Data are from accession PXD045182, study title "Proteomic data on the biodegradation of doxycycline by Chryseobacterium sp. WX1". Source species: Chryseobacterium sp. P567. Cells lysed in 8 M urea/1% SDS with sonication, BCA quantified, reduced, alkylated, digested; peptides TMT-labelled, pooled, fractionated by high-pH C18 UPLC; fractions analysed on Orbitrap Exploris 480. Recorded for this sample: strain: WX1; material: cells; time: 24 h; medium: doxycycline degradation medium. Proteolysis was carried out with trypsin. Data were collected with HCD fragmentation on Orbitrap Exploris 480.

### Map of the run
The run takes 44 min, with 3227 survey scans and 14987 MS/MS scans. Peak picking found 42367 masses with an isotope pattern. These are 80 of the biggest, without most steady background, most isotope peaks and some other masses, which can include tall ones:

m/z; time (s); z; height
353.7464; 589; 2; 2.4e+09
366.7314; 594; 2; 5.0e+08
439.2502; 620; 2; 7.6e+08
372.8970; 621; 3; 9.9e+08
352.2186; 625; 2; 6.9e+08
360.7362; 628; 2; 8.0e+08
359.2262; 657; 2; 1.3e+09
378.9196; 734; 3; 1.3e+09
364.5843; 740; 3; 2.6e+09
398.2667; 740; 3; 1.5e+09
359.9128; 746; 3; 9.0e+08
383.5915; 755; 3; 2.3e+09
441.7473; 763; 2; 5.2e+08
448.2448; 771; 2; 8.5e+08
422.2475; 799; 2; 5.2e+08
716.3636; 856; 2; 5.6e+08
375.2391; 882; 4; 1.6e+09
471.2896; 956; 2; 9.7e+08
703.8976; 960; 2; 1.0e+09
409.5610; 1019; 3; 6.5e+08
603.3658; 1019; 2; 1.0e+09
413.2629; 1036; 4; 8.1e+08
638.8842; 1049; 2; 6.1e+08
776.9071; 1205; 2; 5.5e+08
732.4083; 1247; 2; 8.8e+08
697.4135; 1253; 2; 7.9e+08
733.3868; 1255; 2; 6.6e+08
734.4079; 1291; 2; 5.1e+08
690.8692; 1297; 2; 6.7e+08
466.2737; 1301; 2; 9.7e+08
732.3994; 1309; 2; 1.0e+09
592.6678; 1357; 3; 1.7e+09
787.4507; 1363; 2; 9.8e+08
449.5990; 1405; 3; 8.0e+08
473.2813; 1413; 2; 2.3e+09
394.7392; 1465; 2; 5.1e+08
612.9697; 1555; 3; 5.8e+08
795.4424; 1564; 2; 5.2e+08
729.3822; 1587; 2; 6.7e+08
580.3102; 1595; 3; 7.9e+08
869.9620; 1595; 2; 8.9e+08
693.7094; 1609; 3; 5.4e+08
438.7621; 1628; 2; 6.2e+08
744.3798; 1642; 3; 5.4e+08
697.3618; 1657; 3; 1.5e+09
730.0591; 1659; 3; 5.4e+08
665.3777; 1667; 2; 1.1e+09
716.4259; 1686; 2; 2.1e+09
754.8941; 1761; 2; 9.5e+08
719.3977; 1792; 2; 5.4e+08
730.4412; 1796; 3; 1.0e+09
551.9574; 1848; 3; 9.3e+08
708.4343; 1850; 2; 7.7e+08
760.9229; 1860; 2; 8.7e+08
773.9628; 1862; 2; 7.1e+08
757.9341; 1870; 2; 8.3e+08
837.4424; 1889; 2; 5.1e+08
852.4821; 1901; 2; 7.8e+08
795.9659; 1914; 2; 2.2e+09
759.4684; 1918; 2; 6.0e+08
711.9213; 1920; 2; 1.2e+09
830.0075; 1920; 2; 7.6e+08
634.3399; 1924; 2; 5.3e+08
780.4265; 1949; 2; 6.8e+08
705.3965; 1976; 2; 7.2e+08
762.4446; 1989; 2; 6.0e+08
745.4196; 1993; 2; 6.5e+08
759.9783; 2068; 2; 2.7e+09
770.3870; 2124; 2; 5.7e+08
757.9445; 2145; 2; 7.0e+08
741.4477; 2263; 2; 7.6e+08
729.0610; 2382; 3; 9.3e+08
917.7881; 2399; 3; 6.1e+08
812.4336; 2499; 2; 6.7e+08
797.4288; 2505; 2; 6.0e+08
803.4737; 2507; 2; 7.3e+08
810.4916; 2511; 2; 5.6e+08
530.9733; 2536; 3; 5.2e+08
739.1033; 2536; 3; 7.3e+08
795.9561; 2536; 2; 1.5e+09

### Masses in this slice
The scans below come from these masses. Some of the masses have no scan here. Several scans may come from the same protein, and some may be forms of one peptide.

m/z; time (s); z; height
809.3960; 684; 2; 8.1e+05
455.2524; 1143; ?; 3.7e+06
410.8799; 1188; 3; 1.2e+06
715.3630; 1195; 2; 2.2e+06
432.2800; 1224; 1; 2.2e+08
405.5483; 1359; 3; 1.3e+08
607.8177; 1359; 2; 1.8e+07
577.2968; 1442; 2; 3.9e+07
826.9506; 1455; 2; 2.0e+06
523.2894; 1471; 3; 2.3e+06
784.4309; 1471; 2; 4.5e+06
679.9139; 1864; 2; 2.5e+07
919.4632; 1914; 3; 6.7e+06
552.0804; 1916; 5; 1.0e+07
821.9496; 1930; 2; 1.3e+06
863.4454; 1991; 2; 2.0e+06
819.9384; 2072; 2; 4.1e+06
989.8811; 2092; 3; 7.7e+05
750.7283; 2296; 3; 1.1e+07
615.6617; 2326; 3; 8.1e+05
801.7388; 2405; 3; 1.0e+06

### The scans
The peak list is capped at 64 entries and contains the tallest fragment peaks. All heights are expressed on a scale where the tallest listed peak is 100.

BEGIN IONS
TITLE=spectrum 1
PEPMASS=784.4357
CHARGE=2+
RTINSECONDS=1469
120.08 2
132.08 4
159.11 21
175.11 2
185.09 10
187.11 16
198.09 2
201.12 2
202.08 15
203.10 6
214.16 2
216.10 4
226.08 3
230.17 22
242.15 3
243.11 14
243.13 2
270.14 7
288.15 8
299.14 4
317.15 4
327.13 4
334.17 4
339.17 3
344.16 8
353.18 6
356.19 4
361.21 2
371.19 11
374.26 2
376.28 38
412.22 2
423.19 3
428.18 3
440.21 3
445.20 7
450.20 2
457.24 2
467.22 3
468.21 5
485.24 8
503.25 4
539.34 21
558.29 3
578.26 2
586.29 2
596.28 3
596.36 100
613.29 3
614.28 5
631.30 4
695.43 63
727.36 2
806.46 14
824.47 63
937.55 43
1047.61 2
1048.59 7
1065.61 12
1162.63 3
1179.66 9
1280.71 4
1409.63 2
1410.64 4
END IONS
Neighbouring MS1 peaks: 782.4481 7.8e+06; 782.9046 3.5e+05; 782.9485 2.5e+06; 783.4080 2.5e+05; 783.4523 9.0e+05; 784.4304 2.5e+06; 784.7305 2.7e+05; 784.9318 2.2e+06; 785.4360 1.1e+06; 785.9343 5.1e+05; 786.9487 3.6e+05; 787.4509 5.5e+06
Proposed peptide: SVTTNQLEVGYK[+229.1629] (probable)
Protein: TonB-dependent receptor (EU348_06015, A0A411DK81, Chryseobacterium indologenes)
Ion assignments:
ion	m/z
a2+	159.11
int. TT-CO	175.11
int. TT-H2O	185.09
b2+	187.11
int. TN-H2O	198.09
int. VT	201.12
int. TT	203.10
int. QL-CO	214.16
int. TN	216.10
intact tag	230.17
int. QL	242.15
int. NQ	243.11
int. LE	243.13
b3-H2O+	270.14
b3+	288.15
int. TTN-H2O	299.14
int. TTN	317.15
int. TNQ	344.16
int. NQL	356.19
b4-H2O+	371.19
y1+	376.28
int. TTNQ	445.20
int. TNQL	457.24
b5-H2O+	485.24
b5+	503.25
y2+	539.34
y3+	596.36
b6-H2O+	613.29
b6-NH3+	614.28
b6+	631.30
y4+	695.43
b7-NH3+	727.36
y5-H2O+	806.46
y5+	824.47
y6+	937.55
y7-H2O+	1047.61
y7-NH3+	1048.59
y7+	1065.61
y8-NH3+	1162.63
y8+	1179.66
y9+	1280.71

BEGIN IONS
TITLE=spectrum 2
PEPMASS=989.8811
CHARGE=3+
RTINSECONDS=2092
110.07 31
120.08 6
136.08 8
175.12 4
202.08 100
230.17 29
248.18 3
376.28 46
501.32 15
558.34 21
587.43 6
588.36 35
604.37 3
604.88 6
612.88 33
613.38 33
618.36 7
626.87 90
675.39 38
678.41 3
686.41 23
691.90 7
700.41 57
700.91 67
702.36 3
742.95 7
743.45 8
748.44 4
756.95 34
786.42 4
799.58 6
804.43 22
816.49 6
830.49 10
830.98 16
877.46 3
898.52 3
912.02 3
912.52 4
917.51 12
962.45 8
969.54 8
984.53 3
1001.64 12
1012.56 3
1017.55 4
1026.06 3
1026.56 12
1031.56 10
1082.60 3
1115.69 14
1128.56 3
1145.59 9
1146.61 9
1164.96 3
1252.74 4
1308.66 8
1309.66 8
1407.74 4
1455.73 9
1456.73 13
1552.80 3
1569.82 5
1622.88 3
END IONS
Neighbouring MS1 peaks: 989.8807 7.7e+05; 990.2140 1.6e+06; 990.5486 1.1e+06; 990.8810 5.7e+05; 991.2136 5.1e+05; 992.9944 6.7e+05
Proposed peptide: [+229.1629]-K[+229.1629]LVSDNHFIFYNNLESPDK[+229.1629] (secure)
Protein: TerD family protein (EU348_14690, A0A411DPR9, Chryseobacterium indologenes)
Ion assignments:
ion	m/z
imm H	110.07
imm F	120.08
imm Y	136.08
intact tag	230.17
y1+	376.28
b5++	501.32
b6++	558.34
b1+	587.43
y3+	588.36
b7-NH3++	618.36
b7++	626.87
y4+	675.39
b8-NH3++	691.90
b8++	700.41
b8++ iso1	700.91
b9-NH3++	748.44
b9++	756.95
y5-H2O+	786.42
b3+	799.58
y5+	804.43
b10++	830.49
b10++ iso1	830.98
b11++	912.02
b11++ iso1	912.52
y6+	917.51
b5+	1001.64
b13-NH3++	1017.55
b13++	1026.06
y7+	1031.56
b14++	1082.60
b6+	1115.69
y8-NH3+	1128.56
y8+	1145.59
b7+	1252.74
y9+	1308.66
y9+ iso1	1309.66
y10+	1455.73
y10+ iso1	1456.73

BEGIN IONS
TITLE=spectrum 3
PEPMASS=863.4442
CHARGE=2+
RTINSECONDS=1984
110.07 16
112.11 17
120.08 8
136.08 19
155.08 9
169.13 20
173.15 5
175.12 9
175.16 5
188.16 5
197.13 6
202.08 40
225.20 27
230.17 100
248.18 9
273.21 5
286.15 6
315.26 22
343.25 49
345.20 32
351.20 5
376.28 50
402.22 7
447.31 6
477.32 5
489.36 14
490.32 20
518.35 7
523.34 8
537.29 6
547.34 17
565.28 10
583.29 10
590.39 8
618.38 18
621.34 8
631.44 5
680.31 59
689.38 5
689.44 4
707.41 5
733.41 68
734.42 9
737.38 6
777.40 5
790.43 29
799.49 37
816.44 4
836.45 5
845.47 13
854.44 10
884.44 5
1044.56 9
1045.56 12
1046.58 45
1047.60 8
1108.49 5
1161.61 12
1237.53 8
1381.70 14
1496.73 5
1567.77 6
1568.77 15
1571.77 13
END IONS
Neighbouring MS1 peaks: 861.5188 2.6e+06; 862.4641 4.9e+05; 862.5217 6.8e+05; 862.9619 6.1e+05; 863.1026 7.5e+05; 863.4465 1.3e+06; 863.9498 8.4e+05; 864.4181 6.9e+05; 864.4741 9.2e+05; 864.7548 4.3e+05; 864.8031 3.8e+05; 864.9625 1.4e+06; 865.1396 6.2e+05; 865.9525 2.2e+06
Proposed peptide: [+229.1629]-DGYN[+0.9840]GGGWAELK[+229.1629] (secure)
Protein: Rhodanese-like domain-containing protein (EU348_16500, A0A411DQU1, Chryseobacterium indologenes)
Ion assignments:
ion	m/z
imm Y	136.08
intact tag	230.17
b1+	345.20
y1+	376.28
b2+	402.22
y2+	489.36
a3+	537.29
b3+	565.28
b4+	680.31
y4+	689.44
precursor-H2O++	854.44
y8+	1046.58
b9+	1108.49
y9+	1161.61
b10+	1237.53
y11+	1381.70

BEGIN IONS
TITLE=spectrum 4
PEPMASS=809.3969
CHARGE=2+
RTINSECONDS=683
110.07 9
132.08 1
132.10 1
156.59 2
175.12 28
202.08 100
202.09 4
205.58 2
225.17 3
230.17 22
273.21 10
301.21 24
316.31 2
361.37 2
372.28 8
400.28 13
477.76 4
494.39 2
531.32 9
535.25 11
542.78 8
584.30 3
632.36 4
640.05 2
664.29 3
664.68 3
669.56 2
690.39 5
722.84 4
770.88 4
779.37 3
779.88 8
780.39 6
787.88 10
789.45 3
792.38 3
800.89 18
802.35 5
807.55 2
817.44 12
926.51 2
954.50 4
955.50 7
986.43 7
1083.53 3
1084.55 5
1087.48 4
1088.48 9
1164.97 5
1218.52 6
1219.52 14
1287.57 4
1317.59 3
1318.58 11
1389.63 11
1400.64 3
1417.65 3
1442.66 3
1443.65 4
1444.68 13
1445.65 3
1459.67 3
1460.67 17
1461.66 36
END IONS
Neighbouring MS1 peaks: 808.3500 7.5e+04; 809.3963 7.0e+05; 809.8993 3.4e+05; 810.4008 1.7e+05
Proposed peptide: [+229.1629]-AVMTGQHETGSDR (secure)
Protein: 3-deoxy-manno-octulosonate cytidylyltransferase (kdsB, A0AAD0YUQ7, Chryseobacterium indologenes)
Ion assignments:
ion	m/z
imm H	110.07
y1+	175.12
intact tag	230.17
a1+	273.21
b1+	301.21
a2+	372.28
b2+	400.28
b7++	477.76
b3+	531.32
y5+	535.25
b4+	632.36
y6+	664.29
a6+	789.45
precursor-NH3++	800.89
b6+	817.44
a7+	926.51
b7+	954.50
y9+	986.43
y10+	1087.48
y11+	1218.52
y12+	1317.59

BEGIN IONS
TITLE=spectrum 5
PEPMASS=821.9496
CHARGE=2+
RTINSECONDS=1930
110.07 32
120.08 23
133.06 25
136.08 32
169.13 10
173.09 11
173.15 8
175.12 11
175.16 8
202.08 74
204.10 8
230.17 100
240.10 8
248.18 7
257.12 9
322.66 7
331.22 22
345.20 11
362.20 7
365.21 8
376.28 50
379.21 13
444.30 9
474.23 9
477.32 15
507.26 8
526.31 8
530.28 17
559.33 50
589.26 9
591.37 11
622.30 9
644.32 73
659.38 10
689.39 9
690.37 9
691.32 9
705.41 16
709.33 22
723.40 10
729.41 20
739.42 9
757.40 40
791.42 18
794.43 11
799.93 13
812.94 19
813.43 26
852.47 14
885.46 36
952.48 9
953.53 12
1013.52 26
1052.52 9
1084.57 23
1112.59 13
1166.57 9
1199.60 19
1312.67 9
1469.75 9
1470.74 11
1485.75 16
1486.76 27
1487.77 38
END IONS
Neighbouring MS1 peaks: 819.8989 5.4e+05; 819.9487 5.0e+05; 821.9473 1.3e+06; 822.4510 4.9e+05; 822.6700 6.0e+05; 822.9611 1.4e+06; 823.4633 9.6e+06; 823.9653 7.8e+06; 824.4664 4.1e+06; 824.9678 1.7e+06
Proposed peptide: [+229.1629]-TLDMTFNNTK[+229.1629] (secure)
Protein: C-type lysozyme inhibitor domain-containing protein (EG352_10270, A0AAD1DWC0, Chryseobacterium indologenes)
Ion assignments:
ion	m/z
imm F	120.08
intact tag	230.17
b1+	331.22
y1+	376.28
b2+	444.30
y2+	477.32
b3+	559.33
y3+	591.37
b4+	690.37
y4+	705.41
b5+	791.42
precursor-H2O++	812.94
precursor-NH3++	813.43
y5+	852.47
y6+	953.53
b7+	1052.52
y7+	1084.57
b8+	1166.57
y8+	1199.60
y9+	1312.67

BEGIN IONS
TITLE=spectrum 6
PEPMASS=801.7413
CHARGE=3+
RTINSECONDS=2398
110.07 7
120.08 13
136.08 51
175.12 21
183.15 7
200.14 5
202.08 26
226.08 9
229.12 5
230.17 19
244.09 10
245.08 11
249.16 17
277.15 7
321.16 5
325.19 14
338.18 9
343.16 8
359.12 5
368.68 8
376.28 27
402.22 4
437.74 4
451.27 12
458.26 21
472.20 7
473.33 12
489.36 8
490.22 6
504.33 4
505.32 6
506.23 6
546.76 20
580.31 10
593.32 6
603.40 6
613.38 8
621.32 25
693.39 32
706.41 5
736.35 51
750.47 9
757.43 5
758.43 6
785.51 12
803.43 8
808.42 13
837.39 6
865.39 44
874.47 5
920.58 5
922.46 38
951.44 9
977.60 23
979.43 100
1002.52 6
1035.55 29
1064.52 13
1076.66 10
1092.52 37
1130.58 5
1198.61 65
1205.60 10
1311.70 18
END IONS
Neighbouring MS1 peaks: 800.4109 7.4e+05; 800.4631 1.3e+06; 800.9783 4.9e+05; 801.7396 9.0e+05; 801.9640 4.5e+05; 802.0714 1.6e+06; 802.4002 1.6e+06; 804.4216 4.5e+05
Proposed peptide: [+229.1629]-GGNYDENLIYINDIEIYR (secure)
Protein: TonB-dependent receptor (EU348_11260, A0A411DN59, Chryseobacterium indologenes)
Ion assignments:
ion	m/z
imm Y	136.08
y1+	175.12
int. EN-H2O	226.08
int. DI	229.12
intact tag	230.17
int. EN	244.09
int. DE	245.08
int. IY-CO	249.16
int. IY	277.15
y2-NH3+	321.16
y2+	338.18
int. IND	343.16
int. DEN	359.12
y3+	451.27
b3+	458.26
int. DENL	472.20
int. YIND	506.23
y4+	580.31
a4+	593.32
b4+	621.32
y5+	693.39
b5+	736.35
y6+	808.42
a6+	837.39
b6+	865.39
y7+	922.46
a7+	951.44
b7+	979.43
y8+	1035.55
a8+	1064.52
b8+	1092.52
y9+	1198.61
b9+	1205.60
y10+	1311.70

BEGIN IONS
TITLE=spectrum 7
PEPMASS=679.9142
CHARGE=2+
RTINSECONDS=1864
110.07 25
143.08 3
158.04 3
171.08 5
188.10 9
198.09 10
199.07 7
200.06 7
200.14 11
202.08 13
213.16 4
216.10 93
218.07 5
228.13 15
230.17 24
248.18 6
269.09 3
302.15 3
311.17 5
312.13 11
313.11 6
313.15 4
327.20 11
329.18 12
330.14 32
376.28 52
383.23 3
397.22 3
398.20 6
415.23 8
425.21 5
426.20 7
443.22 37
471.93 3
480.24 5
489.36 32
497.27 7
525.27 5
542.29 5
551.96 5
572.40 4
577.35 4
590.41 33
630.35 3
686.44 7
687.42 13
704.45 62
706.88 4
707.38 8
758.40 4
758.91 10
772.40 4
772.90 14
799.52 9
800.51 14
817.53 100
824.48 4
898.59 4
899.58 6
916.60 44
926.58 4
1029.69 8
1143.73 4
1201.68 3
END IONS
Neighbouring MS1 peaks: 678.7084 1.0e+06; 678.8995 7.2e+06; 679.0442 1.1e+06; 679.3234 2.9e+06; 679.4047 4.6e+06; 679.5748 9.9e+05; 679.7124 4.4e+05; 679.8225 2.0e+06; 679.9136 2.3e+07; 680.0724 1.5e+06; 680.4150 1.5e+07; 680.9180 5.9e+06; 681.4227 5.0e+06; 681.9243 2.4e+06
Proposed peptide: NTNLVLNTLK[+229.1629] (secure)
Protein: TonB-dependent receptor (EU348_11260, A0A411DN59, Chryseobacterium indologenes)
Ion assignments:
ion	m/z
a2+	188.10
b2-H2O+	198.09
b2-NH3+	199.07
int. NL-CO	200.14
int. LV	213.16
b2+	216.10
int. NL	228.13
intact tag	230.17
a3+	302.15
int. TNL-H2O	311.17
b3-H2O+	312.13
b3-NH3+	313.11
int. NLV	327.20
int. TNL	329.18
b3+	330.14
y1+	376.28
a4+	415.23
b4-H2O+	425.21
b4-NH3+	426.20
b4+	443.22
y2+	489.36
b5-NH3+	525.27
b5+	542.29
y3-H2O+	572.40
y3+	590.41
y4-H2O+	686.44
y4-NH3+	687.42
y4+	704.45
y5-H2O+	799.52
y5-NH3+	800.51
y5+	817.53
y6-H2O+	898.59
y6-NH3+	899.58
y6+	916.60
y7+	1029.69
y8+	1143.73

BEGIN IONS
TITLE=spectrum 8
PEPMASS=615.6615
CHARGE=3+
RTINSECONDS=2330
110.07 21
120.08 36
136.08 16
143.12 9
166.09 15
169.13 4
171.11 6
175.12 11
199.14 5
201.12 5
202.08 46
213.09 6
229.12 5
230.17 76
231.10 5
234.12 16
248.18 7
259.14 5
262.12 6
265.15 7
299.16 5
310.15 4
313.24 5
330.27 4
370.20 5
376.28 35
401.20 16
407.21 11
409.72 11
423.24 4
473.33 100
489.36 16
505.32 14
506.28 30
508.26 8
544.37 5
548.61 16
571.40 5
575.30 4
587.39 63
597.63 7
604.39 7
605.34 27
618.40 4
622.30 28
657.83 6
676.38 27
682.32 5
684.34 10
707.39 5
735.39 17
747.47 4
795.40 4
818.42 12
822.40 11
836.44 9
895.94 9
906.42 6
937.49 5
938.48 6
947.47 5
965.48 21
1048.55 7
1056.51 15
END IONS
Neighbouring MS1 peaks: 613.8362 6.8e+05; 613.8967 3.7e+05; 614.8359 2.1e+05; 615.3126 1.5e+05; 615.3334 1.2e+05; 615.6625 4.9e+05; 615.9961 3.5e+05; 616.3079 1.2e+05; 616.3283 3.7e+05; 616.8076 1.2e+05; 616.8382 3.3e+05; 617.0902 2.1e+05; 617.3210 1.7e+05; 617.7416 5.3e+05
Proposed peptide: NFITHAISGDIAVVMTR (secure)
Protein: Cyclohexane-1-carbonyl-CoA dehydrogenase (AOB46_12260, A0A0N0ZWH3, Chryseobacterium indologenes)
Ion assignments:
ion	m/z
imm H	110.07
imm F	120.08
y1+	175.12
a2+	234.12
y2-NH3+	259.14
b2+	262.12
int. THA	310.15
y3+	407.21
int. ITHA	423.24
y4+	506.28
y5+	605.34
y6+	676.38
b6+	684.34
y10+	1048.55
b10+	1056.51

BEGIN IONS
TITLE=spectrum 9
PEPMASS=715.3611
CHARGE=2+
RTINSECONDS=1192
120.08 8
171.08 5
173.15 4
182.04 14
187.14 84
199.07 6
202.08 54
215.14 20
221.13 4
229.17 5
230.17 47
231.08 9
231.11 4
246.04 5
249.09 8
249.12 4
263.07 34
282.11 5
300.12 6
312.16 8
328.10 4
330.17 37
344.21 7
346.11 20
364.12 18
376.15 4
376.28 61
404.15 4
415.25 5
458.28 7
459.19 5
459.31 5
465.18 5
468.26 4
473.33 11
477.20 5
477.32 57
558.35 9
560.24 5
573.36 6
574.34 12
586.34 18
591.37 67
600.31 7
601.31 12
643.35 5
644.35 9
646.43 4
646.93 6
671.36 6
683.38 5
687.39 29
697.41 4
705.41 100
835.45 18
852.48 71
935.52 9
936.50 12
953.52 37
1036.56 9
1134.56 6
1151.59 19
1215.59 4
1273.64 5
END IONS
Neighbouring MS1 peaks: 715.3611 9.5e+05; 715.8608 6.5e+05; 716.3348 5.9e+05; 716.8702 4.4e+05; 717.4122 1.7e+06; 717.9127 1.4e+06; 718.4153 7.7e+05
Against scan 5, the neutral mass is about 213.18 Da lighter. The peaks in common include that scan's y1+, y2+, y3+, y4+, y5+ and y6+. Shifted by that mass: scan 5's b4+ to 477.20.
Proposed peptide: TLDM[+15.9949]TFNNTK[+229.1629] (secure)
Protein: C-type lysozyme inhibitor domain-containing protein (EG352_10270, A0AAD1DWC0, Chryseobacterium indologenes)
Ion assignments:
ion	m/z
imm F	120.08
a2+	187.14
b2+	215.14
int. TF-CO	221.13
intact tag	230.17
int. M[+15.9949]T-H2O	231.08
int. TF-H2O	231.11
int. M[+15.9949]T	249.09
int. TF	249.12
int. DM[+15.9949]	263.07
b3-H2O+	312.16
b3+	330.17
int. DM[+15.9949]T-H2O	346.11
int. DM[+15.9949]T	364.12
int. LDM[+15.9949]	376.15
y1+	376.28
b4-H2O+	459.19
y2-H2O+	459.31
y6-H2O++	468.26
b4+	477.20
y2+	477.32
b5-H2O+	560.24
y3-H2O+	573.36
y3-NH3+	574.34
y3+	591.37
y4+	705.41
y5-NH3+	835.45
y5+	852.48
y6-H2O+	935.52
y6-NH3+	936.50
y6+	953.52
y7-CH4SO+	1036.56
y8-CH4SO+	1151.59
y8+	1215.59

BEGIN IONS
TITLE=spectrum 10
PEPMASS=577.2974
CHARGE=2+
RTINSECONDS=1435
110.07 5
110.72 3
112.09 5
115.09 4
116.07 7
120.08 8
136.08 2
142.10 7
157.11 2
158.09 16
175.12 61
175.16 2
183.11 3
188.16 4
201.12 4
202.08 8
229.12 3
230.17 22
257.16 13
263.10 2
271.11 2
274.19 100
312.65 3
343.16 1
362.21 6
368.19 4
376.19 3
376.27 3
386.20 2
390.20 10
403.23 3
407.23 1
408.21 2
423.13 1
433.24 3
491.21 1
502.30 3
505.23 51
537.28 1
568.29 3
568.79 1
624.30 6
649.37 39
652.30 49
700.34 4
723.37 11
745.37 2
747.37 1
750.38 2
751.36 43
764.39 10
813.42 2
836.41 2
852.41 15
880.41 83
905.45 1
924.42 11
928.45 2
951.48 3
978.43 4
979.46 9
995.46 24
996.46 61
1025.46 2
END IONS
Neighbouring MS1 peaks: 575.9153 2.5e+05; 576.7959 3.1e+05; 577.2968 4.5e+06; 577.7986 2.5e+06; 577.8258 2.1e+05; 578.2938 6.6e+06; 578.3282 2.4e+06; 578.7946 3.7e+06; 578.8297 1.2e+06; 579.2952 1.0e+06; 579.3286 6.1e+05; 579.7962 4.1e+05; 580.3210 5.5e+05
Proposed peptide: [+229.1629]-C[+57.0215]DFVEVR (secure)
Protein: PSP1 C-terminal domain-containing protein (EG352_15770, A0AAD0YXK6, Chryseobacterium indologenes)
Ion assignments:
ion	m/z
imm R-NH3	112.09
imm F	120.08
y1-H2O+	157.11
y1-NH3+	158.09
y1+	175.12
int. VE-CO	201.12
int. VE	229.12
intact tag	230.17
y2-NH3+	257.16
int. DF	263.10
y2+	274.19
a1+	362.21
int. FVE	376.19
y3-NH3+	386.20
b1+	390.20
y3+	403.23
int. DFVE	491.21
y4+	502.30
b2+	505.23
precursor-H2O++	568.29
precursor-NH3++	568.79
a3+	624.30
y5+	649.37
b3+	652.30
a4+	723.37
y6-NH3+	747.37
b4+	751.36
y6+	764.39
a5+	852.41
b5+	880.41

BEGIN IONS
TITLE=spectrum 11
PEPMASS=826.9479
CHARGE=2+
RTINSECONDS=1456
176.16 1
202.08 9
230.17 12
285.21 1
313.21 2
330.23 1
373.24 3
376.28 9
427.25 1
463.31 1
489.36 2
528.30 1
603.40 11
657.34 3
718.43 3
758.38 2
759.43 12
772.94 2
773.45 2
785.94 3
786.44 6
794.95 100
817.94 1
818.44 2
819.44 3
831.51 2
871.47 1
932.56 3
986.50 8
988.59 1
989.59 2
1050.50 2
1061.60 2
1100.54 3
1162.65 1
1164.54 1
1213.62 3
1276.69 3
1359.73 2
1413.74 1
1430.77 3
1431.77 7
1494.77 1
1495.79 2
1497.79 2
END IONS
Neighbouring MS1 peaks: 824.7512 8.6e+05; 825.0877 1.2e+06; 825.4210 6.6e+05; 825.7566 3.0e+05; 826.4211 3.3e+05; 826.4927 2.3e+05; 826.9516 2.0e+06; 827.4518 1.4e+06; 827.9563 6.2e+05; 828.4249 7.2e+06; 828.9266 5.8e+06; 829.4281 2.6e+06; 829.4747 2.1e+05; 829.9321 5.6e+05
Proposed peptide: [+229.1629]-M[+15.9949]NTETIDNIK[+229.1629] (secure)
Protein: Cyclohexane-1-carbonyl-CoA dehydrogenase (AOB46_12260, A0A0N0ZWH3, Chryseobacterium indologenes)
Ion assignments:
ion	m/z
intact tag	230.17
y1+	376.28
b2-CH4SO+	427.25
y2+	489.36
b3-CH4SO+	528.30
y3+	603.40
b4-CH4SO+	657.34
y4+	718.43
precursor-CH4SO++	794.95
precursor-H2O++	817.94
precursor-NH3++	818.44
y5+	831.51
b6-CH4SO+	871.47
y6+	932.56
b7-CH4SO+	986.50
b7+	1050.50
y7+	1061.60
b8-CH4SO+	1100.54
y8+	1162.65
b8+	1164.54
b9-CH4SO+	1213.62
y9+	1276.69

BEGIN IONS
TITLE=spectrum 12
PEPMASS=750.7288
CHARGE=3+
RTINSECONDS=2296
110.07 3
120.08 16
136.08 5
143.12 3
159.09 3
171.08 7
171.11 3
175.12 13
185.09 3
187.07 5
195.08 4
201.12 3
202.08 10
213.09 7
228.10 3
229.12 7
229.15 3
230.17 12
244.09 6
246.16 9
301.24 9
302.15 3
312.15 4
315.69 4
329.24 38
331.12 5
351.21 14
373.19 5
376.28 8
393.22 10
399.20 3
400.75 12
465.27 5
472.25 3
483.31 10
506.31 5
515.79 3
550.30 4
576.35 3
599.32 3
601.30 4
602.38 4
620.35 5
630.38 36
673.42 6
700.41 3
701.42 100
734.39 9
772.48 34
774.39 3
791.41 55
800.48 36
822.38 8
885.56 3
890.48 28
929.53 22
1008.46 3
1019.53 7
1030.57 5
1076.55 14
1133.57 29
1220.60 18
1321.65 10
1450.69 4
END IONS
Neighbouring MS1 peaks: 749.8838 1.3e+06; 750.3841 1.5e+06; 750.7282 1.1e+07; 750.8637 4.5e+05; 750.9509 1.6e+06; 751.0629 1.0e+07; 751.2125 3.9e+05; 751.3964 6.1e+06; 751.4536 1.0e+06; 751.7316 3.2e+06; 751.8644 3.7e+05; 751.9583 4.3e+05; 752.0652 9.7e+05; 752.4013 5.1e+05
Proposed peptide: [+229.1629]-VPGFAVETSGGEVGNNLFAR (secure)
Protein: TonB-dependent receptor (EU348_06015, A0A411DK81, Chryseobacterium indologenes)
Ion assignments:
ion	m/z
imm F	120.08
int. AV-CO	143.12
int. AV	171.11
y1+	175.12
int. GE	187.07
int. VE-CO	201.12
int. VE	229.12
intact tag	230.17
int. GGE	244.09
y2+	246.16
a1+	301.24
int. PGF	302.15
b1+	329.24
int. SGGE	331.12
int. PGFA	373.19
y3+	393.22
int. GNNL	399.20
int. PGFAV	472.25
b3+	483.31
y4+	506.31
int. PGFAVE	601.30
a4+	602.38
y5+	620.35
b4+	630.38
a5+	673.42
b5+	701.42
y6+	734.39
y7-NH3+	774.39
y7+	791.41
b6+	800.48
y8+	890.48
b7+	929.53
y9+	1019.53
b8+	1030.57
y10+	1076.55
y11+	1133.57
y12+	1220.60
y13+	1321.65
y14+	1450.69

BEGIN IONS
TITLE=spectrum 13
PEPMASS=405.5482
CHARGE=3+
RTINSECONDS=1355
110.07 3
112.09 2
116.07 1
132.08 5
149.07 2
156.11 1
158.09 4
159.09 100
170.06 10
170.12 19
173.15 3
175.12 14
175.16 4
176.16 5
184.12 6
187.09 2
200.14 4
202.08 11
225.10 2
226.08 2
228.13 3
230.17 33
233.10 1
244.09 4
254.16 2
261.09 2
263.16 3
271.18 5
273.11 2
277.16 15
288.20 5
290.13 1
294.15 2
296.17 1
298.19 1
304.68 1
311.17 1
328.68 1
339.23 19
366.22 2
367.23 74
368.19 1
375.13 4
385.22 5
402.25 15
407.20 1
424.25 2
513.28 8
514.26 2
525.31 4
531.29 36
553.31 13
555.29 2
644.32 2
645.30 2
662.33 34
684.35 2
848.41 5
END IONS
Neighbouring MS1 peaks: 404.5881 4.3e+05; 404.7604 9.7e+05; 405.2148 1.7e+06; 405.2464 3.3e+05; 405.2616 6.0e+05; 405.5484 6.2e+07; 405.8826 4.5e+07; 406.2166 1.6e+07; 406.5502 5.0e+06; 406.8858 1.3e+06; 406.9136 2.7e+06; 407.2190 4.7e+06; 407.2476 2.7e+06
Proposed peptide: [+229.1629]-HWMENIR (secure)
Protein: Valine--tRNA ligase (valS, A0A411DJU5, Chryseobacterium indologenes)
Ion assignments:
ion	m/z
imm H	110.07
imm R-NH3	112.09
y1-NH3+	158.09
imm W	159.09
y1+	175.12
b1++	184.12
int. NI-CO	200.14
int. EN-H2O	226.08
int. NI	228.13
intact tag	230.17
int. ME-CO	233.10
int. EN	244.09
int. ME	261.09
y2-NH3+	271.18
b2++	277.16
y2+	288.20
a1+	339.23
b1+	367.23
int. MEN	375.13
y3-NH3+	385.22
y3+	402.25
b4++	407.20
y4-H2O+	513.28
y4-NH3+	514.26
a2+	525.31
y4+	531.29
b2+	553.31
y5-H2O+	644.32
y5-NH3+	645.30
y5+	662.33
b3+	684.35
y6+	848.41

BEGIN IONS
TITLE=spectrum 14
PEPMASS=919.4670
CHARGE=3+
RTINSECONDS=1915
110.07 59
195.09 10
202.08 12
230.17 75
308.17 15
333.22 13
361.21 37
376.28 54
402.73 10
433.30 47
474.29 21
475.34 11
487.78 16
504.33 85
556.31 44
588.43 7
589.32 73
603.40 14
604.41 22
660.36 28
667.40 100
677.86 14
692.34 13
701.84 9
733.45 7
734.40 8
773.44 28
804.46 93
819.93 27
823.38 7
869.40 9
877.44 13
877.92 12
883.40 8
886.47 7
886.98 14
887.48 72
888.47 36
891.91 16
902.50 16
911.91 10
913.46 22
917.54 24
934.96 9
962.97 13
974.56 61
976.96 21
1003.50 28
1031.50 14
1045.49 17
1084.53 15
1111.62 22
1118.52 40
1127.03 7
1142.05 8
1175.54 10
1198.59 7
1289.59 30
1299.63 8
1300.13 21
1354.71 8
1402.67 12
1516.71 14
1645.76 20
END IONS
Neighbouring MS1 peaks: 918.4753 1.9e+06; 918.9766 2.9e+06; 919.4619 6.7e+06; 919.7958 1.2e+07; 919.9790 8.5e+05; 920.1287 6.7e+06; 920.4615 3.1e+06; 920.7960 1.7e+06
Proposed peptide: [+229.1629]-MIDALDDDGNLNEHGLHYAGK[+229.1629] (probable)
Protein: Valine--tRNA ligase (valS, A0A411DJU5, Chryseobacterium indologenes)
Ion assignments:
ion	m/z
imm H	110.07
int. HG	195.09
intact tag	230.17
int. HGL	308.17
a1+	333.22
b1+	361.21
y1+	376.28
y5++	402.73
y2+	433.30
b2+	474.29
y7++	487.78
y3+	504.33
y8++	556.31
b3+	589.32
b4+	660.36
y4+	667.40
y10++	677.86
y11++	734.40
b5+	773.44
y5+	804.46
y13++	819.93
y14++	877.44
b14-NH3++	883.40
b6+	888.47
b14++	891.91
b15-NH3++	911.91
precursor-H2O+++	913.46
y6+	917.54
y15++	934.96
y7+	974.56
b16++	976.96
b7+	1003.50
b17++	1045.49
y18++	1084.53
y8+	1111.62
b8+	1118.52
b18++	1127.03
y19++	1142.05
b9+	1175.54
y20++	1198.59
b10+	1289.59
y10+	1354.71
b11+	1402.67
b12+	1516.71
b13+	1645.76

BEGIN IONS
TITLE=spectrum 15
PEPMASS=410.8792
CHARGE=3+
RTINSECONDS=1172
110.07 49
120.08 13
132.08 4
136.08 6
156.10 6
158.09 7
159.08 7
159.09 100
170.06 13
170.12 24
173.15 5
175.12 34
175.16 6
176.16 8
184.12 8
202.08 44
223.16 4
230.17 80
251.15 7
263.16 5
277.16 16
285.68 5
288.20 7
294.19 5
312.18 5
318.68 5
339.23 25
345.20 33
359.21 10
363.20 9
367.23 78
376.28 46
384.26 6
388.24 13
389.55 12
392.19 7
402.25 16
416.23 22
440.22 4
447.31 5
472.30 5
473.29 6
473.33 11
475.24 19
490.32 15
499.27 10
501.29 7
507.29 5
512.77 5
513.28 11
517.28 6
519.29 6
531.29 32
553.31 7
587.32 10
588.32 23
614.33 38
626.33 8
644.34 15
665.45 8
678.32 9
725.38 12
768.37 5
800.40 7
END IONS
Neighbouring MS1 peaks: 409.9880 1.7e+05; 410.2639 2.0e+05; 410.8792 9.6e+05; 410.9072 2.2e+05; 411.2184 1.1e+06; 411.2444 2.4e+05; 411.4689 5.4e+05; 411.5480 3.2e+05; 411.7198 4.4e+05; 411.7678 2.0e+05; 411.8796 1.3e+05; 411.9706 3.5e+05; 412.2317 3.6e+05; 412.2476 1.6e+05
Compared with scan 13, this peptide measures about 15.99 Da heavier. Recurring here: scan 13's b1+, b1++, b2+, b2++, y1+, y2+, y3+ and y4+. Shifted by that mass: that scan's y5+ to 678.32.
Proposed peptide: [+229.1629]-HWM[+15.9949]ENIR (secure)
Protein: Valine--tRNA ligase (valS, A0A411DJU5, Chryseobacterium indologenes)
Ion assignments:
ion	m/z
imm H	110.07
y1-NH3+	158.09
imm W	159.09
y1+	175.12
b1++	184.12
intact tag	230.17
b2++	277.16
y2+	288.20
a1+	339.23
b1+	367.23
precursor-CH4SO+++	389.55
y3+	402.25
y4-H2O+	513.28
y4+	531.29
b2+	553.31
y5-CH4SO+	614.33
y5+	678.32
y6-CH4SO+	800.40

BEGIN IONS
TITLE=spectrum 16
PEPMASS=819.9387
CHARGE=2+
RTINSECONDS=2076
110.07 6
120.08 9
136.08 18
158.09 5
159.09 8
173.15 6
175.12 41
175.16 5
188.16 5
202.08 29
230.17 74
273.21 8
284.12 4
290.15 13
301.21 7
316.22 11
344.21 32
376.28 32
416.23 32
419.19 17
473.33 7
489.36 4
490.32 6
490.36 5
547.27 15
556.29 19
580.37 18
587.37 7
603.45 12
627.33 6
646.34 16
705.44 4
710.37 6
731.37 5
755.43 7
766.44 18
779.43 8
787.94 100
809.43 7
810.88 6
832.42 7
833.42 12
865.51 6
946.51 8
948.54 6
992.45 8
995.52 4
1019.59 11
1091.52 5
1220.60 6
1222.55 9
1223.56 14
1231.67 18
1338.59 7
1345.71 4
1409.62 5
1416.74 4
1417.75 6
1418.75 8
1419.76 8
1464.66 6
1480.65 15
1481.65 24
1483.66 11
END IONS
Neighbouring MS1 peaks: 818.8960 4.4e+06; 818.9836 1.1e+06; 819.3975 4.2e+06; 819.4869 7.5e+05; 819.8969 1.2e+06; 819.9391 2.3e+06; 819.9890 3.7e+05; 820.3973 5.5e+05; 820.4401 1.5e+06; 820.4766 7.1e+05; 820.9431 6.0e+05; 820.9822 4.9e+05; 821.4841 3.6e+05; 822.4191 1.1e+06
Proposed peptide: [+229.1629]-NPDAM[+15.9949]VWGFK[+229.1629] (secure)
Protein: DUF5074 domain-containing protein (EU348_12560, A0A411DNU2, Chryseobacterium indologenes)
Ion assignments:
ion	m/z
imm F	120.08
imm W	159.09
intact tag	230.17
a1+	316.22
b1+	344.21
y1+	376.28
b3+	556.29
y3+	580.37
b4+	627.33
b5-CH4SO+	710.37
y4+	766.44
precursor-CH4SO++	787.94
b6-CH4SO+	809.43
y5+	865.51
y6-NH3+	995.52
y7-CH4SO+	1019.59
y9-CH4SO+	1231.67
Another precursor seems to contribute: [+229.1629]-ADMVWLASDEDR [z=2] - y1+ 175.12, y2+ 290.15, b2+ 416.23, y3+ 419.19, b3+ 547.27, b4+ 646.34, b5+ 832.42

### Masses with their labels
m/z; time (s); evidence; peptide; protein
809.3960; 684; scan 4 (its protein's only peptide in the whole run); [+229.1629]-AVMTGQHETGSDR; kdsB (rests on one peptide)
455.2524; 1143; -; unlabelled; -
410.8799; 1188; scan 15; [+229.1629]-HWM[+15.9949]ENIR; valS
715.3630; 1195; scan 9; TLDM[+15.9949]TFNNTK[+229.1629]; C-type lysozyme inhibitor domain-containing protein (A0AAD1DWC0)
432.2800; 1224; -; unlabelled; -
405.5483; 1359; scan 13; [+229.1629]-HWMENIR; valS
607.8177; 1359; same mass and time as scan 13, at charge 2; [+229.1629]-HWMENIR; valS
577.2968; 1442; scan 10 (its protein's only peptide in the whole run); [+229.1629]-C[+57.0215]DFVEVR; PSP1 C-terminal domain-containing protein (A0AAD0YXK6) (rests on one peptide)
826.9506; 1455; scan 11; [+229.1629]-M[+15.9949]NTETIDNIK[+229.1629]; Cyclohexane-1-carbonyl-CoA dehydrogenase (A0A0N0ZWH3)
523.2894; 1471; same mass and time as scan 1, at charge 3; SVTTNQLEVGYK[+229.1629]; TonB-dependent receptor (A0A411DK81)
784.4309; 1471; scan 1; SVTTNQLEVGYK[+229.1629]; TonB-dependent receptor (A0A411DK81)
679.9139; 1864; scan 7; NTNLVLNTLK[+229.1629]; TonB-dependent receptor (A0A411DN59)
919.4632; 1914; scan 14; [+229.1629]-MIDALDDDGNLNEHGLHYAGK[+229.1629]; valS
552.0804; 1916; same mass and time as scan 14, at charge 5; [+229.1629]-MIDALDDDGNLNEHGLHYAGK[+229.1629]; valS
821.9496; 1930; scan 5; [+229.1629]-TLDMTFNNTK[+229.1629]; C-type lysozyme inhibitor domain-containing protein (A0AAD1DWC0)
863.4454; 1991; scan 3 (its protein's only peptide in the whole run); [+229.1629]-DGYN[+0.9840]GGGWAELK[+229.1629]; Rhodanese-like domain-containing protein (A0A411DQU1) (rests on one peptide)
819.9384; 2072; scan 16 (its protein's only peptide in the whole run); [+229.1629]-NPDAM[+15.9949]VWGFK[+229.1629]; DUF5074 domain-containing protein (A0A411DNU2) (rests on one peptide)
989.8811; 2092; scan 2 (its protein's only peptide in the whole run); [+229.1629]-K[+229.1629]LVSDNHFIFYNNLESPDK[+229.1629]; TerD family protein (A0A411DPR9) (rests on one peptide)
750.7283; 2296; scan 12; [+229.1629]-VPGFAVETSGGEVGNNLFAR; TonB-dependent receptor (A0A411DK81)
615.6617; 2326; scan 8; NFITHAISGDIAVVMTR; Cyclohexane-1-carbonyl-CoA dehydrogenase (A0A0N0ZWH3)
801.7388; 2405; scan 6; [+229.1629]-GGNYDENLIYINDIEIYR; TonB-dependent receptor (A0A411DN59)

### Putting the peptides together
- Scans 1 and 12: 2 peptides of TonB-dependent receptor (EU348_06015, A0A411DK81, Chryseobacterium indologenes). These scans cover residues 79-98 and 607-618 of its 809 residues.
- Scans 6 and 7: 2 peptides of TonB-dependent receptor (EU348_11260, A0A411DN59, Chryseobacterium indologenes). These scans cover residues 93-110 and 196-205 of its 745 residues.
- Scans 8 and 11: 2 peptides of Cyclohexane-1-carbonyl-CoA dehydrogenase (AOB46_12260, A0A0N0ZWH3, Chryseobacterium indologenes). These scans cover residues 1-10 and 155-171 of its 379 residues.
- Scans 13, 14 and 15: 2 peptides of Valine--tRNA ligase (valS, A0A411DJU5, Chryseobacterium indologenes). These scans cover residues 291-311 and 391-397 of its 871 residues.